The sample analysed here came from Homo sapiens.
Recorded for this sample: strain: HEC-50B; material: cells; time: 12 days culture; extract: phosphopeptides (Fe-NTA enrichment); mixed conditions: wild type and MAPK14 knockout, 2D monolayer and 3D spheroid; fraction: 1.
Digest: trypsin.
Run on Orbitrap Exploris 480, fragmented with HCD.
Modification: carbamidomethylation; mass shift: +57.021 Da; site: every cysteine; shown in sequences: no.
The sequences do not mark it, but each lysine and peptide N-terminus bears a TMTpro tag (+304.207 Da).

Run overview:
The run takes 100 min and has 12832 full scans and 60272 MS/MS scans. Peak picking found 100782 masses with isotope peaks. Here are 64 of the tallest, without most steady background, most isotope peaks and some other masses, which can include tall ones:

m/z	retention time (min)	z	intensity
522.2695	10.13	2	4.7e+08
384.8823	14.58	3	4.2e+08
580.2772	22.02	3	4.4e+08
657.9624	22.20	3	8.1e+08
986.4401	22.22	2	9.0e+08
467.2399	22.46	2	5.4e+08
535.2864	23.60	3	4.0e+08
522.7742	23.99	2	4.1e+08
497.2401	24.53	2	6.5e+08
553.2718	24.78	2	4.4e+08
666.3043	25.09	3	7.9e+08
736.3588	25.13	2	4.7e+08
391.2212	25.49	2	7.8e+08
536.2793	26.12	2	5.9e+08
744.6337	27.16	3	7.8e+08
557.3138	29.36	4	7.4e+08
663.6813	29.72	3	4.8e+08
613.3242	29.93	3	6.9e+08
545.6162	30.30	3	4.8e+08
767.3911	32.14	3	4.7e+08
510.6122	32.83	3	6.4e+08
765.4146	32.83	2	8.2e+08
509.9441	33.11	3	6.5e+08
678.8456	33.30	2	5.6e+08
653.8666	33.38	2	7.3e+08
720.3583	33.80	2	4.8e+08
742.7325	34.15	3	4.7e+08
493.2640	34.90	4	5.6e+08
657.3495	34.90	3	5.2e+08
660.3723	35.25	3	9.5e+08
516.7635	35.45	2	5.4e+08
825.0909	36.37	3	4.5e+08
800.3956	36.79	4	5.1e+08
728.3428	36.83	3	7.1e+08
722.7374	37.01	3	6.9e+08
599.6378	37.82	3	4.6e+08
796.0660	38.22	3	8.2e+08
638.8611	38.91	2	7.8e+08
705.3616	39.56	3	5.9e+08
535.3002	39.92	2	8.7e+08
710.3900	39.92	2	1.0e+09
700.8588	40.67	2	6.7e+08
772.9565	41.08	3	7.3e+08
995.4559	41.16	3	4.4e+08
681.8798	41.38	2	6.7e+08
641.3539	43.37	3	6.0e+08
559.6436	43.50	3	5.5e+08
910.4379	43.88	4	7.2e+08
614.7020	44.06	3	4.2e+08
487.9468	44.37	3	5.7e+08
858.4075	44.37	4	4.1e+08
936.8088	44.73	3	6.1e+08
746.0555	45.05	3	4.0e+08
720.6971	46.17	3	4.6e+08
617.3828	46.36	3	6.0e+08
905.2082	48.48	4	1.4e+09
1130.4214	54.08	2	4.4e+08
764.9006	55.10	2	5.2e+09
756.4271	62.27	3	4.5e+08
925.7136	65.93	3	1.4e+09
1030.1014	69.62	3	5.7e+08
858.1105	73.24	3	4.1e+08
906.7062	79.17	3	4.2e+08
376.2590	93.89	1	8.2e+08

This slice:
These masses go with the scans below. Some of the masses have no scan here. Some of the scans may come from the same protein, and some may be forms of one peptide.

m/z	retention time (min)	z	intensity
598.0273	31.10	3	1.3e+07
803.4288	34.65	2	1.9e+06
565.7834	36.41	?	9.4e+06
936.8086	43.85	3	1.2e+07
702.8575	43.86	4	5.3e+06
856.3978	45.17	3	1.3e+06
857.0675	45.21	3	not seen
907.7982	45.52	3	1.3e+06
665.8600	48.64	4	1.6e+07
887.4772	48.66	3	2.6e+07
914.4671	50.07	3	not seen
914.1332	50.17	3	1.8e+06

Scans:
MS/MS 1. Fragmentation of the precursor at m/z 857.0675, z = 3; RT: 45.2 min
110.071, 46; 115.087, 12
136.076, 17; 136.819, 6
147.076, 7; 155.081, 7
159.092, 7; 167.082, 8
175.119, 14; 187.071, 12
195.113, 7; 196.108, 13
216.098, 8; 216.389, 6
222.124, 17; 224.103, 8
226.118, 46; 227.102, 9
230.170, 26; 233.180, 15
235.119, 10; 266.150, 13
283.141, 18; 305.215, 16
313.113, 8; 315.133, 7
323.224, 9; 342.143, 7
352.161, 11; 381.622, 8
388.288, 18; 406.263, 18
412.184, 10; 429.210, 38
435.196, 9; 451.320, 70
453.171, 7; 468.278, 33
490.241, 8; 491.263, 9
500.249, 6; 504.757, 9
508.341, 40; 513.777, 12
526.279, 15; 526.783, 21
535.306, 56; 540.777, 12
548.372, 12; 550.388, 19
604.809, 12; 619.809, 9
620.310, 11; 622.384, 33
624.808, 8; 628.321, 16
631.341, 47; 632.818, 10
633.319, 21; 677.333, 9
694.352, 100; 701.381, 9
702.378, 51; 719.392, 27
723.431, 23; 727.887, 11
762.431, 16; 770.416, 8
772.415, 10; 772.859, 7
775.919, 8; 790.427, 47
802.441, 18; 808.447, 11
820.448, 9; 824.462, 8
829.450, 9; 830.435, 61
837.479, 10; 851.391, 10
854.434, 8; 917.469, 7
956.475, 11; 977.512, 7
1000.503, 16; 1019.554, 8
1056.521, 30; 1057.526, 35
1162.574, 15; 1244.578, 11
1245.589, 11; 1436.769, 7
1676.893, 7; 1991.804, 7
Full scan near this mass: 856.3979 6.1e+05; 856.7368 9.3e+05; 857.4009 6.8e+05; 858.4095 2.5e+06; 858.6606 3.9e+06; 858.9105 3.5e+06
Candidates, best first:
- TEPSAWS[+79.9663]QDTGDANTNGK via the M+2 peak [0.75]
- TEPSAWSQDT[+79.9663]GDANTNGK via the M+2 peak [0.10]
- TEPSAWS[+79.9663]Q[+0.9840]DTGDANTNGK via the M+1 peak [0.10]
From: Protein LYRIC (MTDH, Q86UE4)
Fragment assignments (first sequence): 159.092 is imm W; 305.215 is tag ion; 406.263 is b1; 451.320 is y1; 508.341 is y2; 535.306 is b2; 622.384 is y3; 701.381 is b4-H2O; 719.392 is b4; 723.431 is y4; 762.431 is a5; 772.415 is b5-H2O; 790.427 is b5; 820.448 is y5-NH3; 837.479 is y5

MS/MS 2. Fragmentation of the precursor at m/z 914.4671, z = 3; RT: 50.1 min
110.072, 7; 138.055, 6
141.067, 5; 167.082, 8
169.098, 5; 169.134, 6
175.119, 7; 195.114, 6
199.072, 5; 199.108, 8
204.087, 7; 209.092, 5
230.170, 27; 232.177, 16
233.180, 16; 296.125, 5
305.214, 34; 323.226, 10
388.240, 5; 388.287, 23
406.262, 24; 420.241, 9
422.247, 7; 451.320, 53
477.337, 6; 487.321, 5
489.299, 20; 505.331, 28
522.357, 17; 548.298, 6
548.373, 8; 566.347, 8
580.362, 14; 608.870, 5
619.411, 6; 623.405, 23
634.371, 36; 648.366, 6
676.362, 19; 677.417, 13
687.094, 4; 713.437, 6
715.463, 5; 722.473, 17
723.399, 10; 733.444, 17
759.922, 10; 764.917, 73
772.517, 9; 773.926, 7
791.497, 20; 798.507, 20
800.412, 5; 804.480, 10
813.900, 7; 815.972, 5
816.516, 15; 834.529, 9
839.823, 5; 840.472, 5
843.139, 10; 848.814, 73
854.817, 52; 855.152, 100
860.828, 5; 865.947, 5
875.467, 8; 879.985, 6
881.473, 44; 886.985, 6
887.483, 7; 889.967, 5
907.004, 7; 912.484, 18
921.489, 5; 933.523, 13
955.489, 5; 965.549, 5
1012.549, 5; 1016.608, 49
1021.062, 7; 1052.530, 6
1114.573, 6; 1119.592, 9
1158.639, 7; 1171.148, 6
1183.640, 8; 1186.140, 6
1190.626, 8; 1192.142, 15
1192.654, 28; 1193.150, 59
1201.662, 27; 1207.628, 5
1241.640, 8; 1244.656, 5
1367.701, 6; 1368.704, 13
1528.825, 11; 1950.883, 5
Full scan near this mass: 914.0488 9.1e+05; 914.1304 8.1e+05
Candidates, best first:
- TVEVAEGEAVRT[+79.9663]PQS[+79.9663]VTAK via the M+1 peak [0.99]
From: Protein LYRIC (MTDH, Q86UE4)
Fragment assignments: 305.214 is tag ion; 406.262 is b1; 451.320 is y1; 477.337 is a2; 487.321 is b2-H2O; 505.331 is b2; 522.357 is y2; 623.405 is y3; 634.371 is b3; 722.473 is y4; 723.399 is b11++; 733.444 is b4; 764.917 is b12-H3PO4++; 791.497 is y5-H3PO4; 804.480 is b5; 813.900 is b12++; 881.473 is precursor-H3PO4+++; 933.523 is b6; 955.489 is y15-H3PO4++; 1016.608 is y7-H3PO4; 1114.573 is y7; 1119.592 is b8; 1190.626 is b9; 1528.825 is b12-H3PO4

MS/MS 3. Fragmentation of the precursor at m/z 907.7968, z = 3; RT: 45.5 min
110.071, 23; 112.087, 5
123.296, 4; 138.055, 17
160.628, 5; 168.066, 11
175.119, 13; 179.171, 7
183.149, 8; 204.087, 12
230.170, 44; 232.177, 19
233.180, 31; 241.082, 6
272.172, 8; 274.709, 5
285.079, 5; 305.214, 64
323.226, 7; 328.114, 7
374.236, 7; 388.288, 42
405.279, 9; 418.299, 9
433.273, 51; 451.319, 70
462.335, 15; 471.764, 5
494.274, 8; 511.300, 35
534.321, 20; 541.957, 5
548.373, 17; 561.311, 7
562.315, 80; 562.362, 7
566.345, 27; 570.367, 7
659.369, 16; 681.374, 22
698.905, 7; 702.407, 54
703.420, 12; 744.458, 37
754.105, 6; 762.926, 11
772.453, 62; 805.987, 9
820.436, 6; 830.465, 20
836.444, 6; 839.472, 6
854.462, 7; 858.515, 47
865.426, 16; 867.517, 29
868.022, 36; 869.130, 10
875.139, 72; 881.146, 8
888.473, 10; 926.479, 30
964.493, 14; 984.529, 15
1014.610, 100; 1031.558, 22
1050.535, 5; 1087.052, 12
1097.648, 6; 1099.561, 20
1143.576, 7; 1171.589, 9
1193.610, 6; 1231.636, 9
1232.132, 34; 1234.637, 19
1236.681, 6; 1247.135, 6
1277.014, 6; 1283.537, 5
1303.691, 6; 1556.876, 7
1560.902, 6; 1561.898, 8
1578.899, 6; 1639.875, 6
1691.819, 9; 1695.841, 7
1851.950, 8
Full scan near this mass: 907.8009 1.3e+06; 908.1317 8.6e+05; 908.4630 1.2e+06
Candidates, best first:
- QEPIPDDQKVS[+79.9663]DDDK [0.99]
From: Protein LYRIC (MTDH, Q86UE4)
Fragment assignments: 305.214 is tag ion; 328.114 is PDD internal; 405.279 is a1; 433.273 is b1; 451.319 is y1; 534.321 is a2; 562.315 is b2; 566.345 is y2; 659.369 is b3; 681.374 is y3; 698.905 is y7-H3PO4++; 744.458 is a4; 762.926 is y8-H3PO4++; 772.453 is b4; 820.436 is y9-H3PO4++; 830.465 is b9++; 865.426 is y5-H3PO4; 875.139 is precursor-H3PO4+++; 888.473 is PDDQK internal; 926.479 is y11-H3PO4++; 964.493 is y6-H3PO4; 984.529 is b6; 1031.558 is y13-H3PO4++; 1087.052 is b14-H3PO4++; 1099.561 is b7; 1639.875 is y9-H3PO4; 1851.950 is y11-H3PO4

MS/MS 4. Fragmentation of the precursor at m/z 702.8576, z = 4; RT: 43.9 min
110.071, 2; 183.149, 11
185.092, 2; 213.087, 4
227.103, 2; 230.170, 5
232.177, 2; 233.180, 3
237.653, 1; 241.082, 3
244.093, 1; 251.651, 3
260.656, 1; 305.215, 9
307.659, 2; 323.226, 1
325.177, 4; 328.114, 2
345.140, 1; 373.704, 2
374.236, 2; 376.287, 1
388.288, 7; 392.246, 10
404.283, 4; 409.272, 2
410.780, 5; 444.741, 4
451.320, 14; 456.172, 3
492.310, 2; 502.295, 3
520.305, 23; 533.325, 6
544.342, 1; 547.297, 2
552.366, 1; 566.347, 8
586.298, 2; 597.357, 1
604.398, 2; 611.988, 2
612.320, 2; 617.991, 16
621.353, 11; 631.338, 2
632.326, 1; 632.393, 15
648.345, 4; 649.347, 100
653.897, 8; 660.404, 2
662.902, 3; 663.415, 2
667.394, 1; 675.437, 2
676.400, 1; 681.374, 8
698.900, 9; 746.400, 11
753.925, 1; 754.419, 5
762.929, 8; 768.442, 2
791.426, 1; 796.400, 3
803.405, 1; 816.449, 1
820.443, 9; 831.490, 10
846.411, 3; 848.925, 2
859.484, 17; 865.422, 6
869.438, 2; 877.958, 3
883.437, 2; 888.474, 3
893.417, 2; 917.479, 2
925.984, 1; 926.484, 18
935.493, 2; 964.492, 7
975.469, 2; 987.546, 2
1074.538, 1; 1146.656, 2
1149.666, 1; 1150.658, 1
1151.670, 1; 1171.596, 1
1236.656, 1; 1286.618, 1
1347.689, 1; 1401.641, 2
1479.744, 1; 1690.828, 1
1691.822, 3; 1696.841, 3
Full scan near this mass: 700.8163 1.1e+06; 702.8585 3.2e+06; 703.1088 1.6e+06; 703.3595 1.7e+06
Relative to scan 3, this peptide measures about 87.03 Da heavier. The peaks in common include scan 3's y1, y2 and y3. Shifted by that mass: that scan's b1 to 520.305 (b2 here), b2 to 649.347 (b3 here), b3 to 746.400 (b4 here), b4 to 859.484 (b5 here).
Candidates, best first:
- SQEPIPDDQKVS[+79.9663]DDDK [0.99]
From: Protein LYRIC (MTDH, Q86UE4)
Fragment assignments: 185.092 is PD-CO internal; 213.087 is PD internal; 227.103 is EP internal; 244.093 is DQ internal; 305.215 is tag ion; 328.114 is PDD internal; 392.246 is b1; 451.320 is y1; 456.172 is PDDQ internal; 492.310 is a2; 502.295 is b2-H2O; 520.305 is b2; 566.347 is y2; 621.353 is a3; 631.338 is b3-H2O; 632.326 is b3-NH3; 649.347 is b3; 681.374 is y3; 698.900 is y7-H3PO4++; 746.400 is b4; 762.929 is y8-H3PO4++; 791.426 is DDQK internal; 796.400 is y4; 803.405 is y8-NH3++; 820.443 is y9-H3PO4++; 831.490 is a5; 859.484 is b5; 865.422 is y5-H3PO4; 869.438 is y9++; 877.958 is y10-H3PO4++; 888.474 is PDDQK internal; 926.484 is y11-H3PO4++; 964.492 is y6-H3PO4; 975.469 is y11++; 987.546 is PDDQKV internal

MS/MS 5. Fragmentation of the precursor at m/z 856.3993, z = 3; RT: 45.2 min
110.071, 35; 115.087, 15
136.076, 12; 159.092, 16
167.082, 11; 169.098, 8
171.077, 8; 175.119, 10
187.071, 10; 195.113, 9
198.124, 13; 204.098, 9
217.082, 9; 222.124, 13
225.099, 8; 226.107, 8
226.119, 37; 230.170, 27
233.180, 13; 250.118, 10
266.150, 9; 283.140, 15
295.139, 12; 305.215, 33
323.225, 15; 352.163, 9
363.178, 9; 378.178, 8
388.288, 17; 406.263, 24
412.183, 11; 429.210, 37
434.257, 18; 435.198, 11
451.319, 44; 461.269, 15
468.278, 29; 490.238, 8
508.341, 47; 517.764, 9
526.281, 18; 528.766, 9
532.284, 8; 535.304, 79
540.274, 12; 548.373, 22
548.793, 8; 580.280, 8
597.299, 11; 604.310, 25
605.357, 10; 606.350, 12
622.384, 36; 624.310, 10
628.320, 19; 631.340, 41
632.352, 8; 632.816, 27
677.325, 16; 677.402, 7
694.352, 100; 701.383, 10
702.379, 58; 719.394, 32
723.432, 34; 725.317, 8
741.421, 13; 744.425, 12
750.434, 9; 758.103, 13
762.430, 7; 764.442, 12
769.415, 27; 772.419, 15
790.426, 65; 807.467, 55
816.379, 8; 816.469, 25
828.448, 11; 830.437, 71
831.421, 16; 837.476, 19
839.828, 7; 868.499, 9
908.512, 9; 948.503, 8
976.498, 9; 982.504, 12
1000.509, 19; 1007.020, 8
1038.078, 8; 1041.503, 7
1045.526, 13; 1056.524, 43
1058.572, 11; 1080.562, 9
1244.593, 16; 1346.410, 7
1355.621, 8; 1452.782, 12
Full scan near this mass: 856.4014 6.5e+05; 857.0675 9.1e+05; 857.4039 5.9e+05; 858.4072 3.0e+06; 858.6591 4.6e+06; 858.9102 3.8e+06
Candidates, best first:
- TEPSAWS[+79.9663]QDTGDANTNGK [0.90]
- TEPSAWSQDT[+79.9663]GDANTNGK [0.05]
From: Protein LYRIC (MTDH, Q86UE4)
Fragment assignments (first sequence): 159.092 is imm W; 305.215 is tag ion; 406.263 is b1; 451.319 is y1; 508.341 is y2; 535.304 is b2; 605.357 is y3-NH3; 622.384 is y3; 632.352 is b3; 701.383 is b4-H2O; 719.394 is b4; 723.432 is y4; 762.430 is a5; 772.419 is b5-H2O; 790.426 is b5; 837.476 is y5; 908.512 is y6; 976.498 is b6; 1045.526 is b7-H3PO4; 1080.562 is y8

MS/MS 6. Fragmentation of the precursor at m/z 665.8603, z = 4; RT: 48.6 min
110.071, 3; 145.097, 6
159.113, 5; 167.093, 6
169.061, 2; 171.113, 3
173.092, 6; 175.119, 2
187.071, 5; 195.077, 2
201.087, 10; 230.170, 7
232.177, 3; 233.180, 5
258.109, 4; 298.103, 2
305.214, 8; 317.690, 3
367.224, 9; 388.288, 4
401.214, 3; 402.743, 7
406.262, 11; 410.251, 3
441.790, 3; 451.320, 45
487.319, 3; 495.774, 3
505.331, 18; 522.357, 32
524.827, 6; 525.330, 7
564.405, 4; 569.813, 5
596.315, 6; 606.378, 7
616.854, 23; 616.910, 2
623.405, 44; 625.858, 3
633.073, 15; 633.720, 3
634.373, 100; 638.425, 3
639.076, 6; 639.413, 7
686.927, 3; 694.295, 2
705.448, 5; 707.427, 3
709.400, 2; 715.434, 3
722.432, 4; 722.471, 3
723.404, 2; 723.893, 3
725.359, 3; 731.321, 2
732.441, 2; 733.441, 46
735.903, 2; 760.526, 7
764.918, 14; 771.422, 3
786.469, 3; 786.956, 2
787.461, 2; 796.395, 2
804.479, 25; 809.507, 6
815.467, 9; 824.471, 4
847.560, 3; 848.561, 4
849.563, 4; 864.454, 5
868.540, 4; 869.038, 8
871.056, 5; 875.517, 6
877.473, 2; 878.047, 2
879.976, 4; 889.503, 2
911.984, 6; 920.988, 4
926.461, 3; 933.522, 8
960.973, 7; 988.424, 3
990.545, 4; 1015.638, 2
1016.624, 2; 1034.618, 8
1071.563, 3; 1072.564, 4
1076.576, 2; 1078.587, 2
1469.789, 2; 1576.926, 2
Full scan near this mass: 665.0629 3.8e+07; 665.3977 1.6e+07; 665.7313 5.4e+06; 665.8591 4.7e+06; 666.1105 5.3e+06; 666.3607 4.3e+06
Candidates, best first:
- TVEVAEGEAVRT[+79.9663]PQSVTAK [0.99]
From: Protein LYRIC (MTDH, Q86UE4)
Fragment assignments: 145.097 is TA-CO internal; 169.061 is EG-H2O internal; 171.113 is VA internal; 173.092 is TA internal; 187.071 is EG internal; 201.087 is AE internal; 258.109 is AEG internal; 305.214 is tag ion; 406.262 is b1; 451.320 is y1; 487.319 is b2-H2O; 505.331 is b2; 522.357 is y2; 606.378 is a3; 623.405 is y3; 634.373 is b3; 705.448 is y4-NH3; 715.434 is b4-H2O; 722.432 is y11-H3PO4++; 722.471 is y4; 723.404 is b11++; 733.441 is b4; 735.903 is y10++; 764.918 is b12-H3PO4++; 771.422 is y11++; 786.469 is b5-H2O; 786.956 is y12-H3PO4++; 787.461 is y12-H3PO4++ 13C; 804.479 is b5; 809.507 is y5; 815.467 is y13-H3PO4++; 864.454 is y13++; 877.473 is b14-H3PO4++; 920.988 is b15-H3PO4++; 926.461 is b14++; 933.522 is b6; 960.973 is b15-H2O++; 990.545 is b7; 1034.618 is y7

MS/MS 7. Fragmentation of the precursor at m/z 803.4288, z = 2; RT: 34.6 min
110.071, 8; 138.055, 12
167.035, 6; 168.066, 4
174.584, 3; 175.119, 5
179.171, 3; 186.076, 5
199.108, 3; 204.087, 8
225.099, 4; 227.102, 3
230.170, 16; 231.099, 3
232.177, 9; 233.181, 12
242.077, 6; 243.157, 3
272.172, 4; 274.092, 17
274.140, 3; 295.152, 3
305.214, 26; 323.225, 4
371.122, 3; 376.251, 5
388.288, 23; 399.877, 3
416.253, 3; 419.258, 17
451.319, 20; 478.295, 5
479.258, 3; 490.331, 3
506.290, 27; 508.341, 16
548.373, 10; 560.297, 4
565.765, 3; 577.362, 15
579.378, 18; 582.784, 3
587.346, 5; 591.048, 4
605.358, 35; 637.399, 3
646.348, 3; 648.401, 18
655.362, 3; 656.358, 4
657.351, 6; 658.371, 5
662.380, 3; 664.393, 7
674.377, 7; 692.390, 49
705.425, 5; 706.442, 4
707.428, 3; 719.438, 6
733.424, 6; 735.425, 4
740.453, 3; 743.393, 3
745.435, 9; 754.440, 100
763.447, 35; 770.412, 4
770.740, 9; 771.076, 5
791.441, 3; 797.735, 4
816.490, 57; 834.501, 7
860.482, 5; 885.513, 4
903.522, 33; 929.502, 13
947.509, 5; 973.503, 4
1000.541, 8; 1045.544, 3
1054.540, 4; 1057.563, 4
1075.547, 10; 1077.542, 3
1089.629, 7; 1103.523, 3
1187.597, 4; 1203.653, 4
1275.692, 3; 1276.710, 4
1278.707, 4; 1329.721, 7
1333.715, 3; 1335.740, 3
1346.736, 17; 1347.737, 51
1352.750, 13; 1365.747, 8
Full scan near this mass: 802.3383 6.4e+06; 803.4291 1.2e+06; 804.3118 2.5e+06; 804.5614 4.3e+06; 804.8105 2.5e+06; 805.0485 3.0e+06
Candidates, best first:
- NSVSPAS[+79.9663]AGK [0.99]
From: Protein LYRIC (MTDH, Q86UE4)
Fragment assignments: 274.140 is SVS internal; 305.214 is tag ion; 419.258 is b1; 451.319 is y1; 478.295 is a2; 490.331 is y2-H2O; 506.290 is b2; 508.341 is y2; 577.362 is a3; 579.378 is y3; 587.346 is b3-H2O; 605.358 is b3; 648.401 is y4-H3PO4; 664.393 is a4; 674.377 is b4-H2O; 692.390 is b4; 719.438 is y5-H3PO4; 754.440 is precursor-H3PO4++; 816.490 is y6-H3PO4; 860.482 is b6; 903.522 is y7-H3PO4; 929.502 is b7-H3PO4; 1000.541 is b8-H3PO4; 1057.563 is b9-H3PO4; 1089.629 is y9-H3PO4; 1187.597 is y9

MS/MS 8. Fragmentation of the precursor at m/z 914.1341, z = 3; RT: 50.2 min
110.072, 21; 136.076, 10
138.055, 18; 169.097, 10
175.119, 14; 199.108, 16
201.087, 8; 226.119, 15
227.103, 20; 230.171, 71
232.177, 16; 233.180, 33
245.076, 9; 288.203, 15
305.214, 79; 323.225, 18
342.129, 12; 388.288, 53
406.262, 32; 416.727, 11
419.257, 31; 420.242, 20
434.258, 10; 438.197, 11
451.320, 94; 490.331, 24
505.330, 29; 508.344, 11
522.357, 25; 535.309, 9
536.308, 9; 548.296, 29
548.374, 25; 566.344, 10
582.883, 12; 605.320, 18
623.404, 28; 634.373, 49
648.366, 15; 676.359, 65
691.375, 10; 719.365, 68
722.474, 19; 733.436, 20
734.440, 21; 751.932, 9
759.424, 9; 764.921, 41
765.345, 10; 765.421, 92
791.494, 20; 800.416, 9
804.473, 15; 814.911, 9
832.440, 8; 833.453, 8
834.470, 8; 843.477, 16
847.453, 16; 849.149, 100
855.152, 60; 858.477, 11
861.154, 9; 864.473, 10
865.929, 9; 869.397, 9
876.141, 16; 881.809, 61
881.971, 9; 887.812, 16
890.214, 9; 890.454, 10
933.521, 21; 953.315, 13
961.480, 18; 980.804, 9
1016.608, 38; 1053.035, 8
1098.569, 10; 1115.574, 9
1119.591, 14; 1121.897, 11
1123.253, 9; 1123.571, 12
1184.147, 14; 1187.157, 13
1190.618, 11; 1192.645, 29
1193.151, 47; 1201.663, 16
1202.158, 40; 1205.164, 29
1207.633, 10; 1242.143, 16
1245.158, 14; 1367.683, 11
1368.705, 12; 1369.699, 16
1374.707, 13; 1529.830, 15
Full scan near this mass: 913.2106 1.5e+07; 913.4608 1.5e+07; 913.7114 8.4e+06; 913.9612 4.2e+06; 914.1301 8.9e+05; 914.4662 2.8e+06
Against scan 6, the neutral mass is about 79.97 Da heavier. The peaks in common include that scan's b3, b4, b5, b6, y1, y2, y3 and y4.
Candidates, best first:
- TVEVAEGEAVRT[+79.9663]PQS[+79.9663]VTAK [0.99]
From: Protein LYRIC (MTDH, Q86UE4)
Fragment assignments: 305.214 is tag ion; 406.262 is b1; 451.320 is y1; 505.330 is b2; 522.357 is y2; 623.404 is y3; 634.373 is b3; 722.474 is y4; 733.436 is b4; 764.921 is b12-H3PO4++; 791.494 is y5-H3PO4; 804.473 is b5; 933.521 is b6; 1016.608 is y7-H3PO4; 1119.591 is b8; 1190.618 is b9

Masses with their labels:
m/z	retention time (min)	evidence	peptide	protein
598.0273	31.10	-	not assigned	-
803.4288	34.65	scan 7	NSVSPAS[+79.9663]AGK	MTDH
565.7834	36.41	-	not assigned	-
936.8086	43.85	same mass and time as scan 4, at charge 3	SQEPIPDDQKVS[+79.9663]DDDK	MTDH
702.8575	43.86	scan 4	SQEPIPDDQKVS[+79.9663]DDDK	MTDH
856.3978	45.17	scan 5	TEPSAWS[+79.9663]QDTGDANTNGK (site uncertain)	MTDH
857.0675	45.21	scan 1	TEPSAWS[+79.9663]QDTGDANTNGK via the M+2 peak (modification uncertain)	MTDH
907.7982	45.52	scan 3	QEPIPDDQKVS[+79.9663]DDDK	MTDH
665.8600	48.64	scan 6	TVEVAEGEAVRT[+79.9663]PQSVTAK	MTDH
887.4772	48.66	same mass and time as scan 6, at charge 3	TVEVAEGEAVRT[+79.9663]PQSVTAK	MTDH
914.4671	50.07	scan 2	TVEVAEGEAVRT[+79.9663]PQS[+79.9663]VTAK via the M+1 peak	MTDH
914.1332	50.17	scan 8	TVEVAEGEAVRT[+79.9663]PQS[+79.9663]VTAK	MTDH

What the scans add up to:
- Scans 1, 2, 3, 4, 5, 6, 7 and 8: 5 peptides of Protein LYRIC (MTDH, Q86UE4). These scans cover residues 132-150, 305-314, 317-334 and 415-430 of its 582 residues.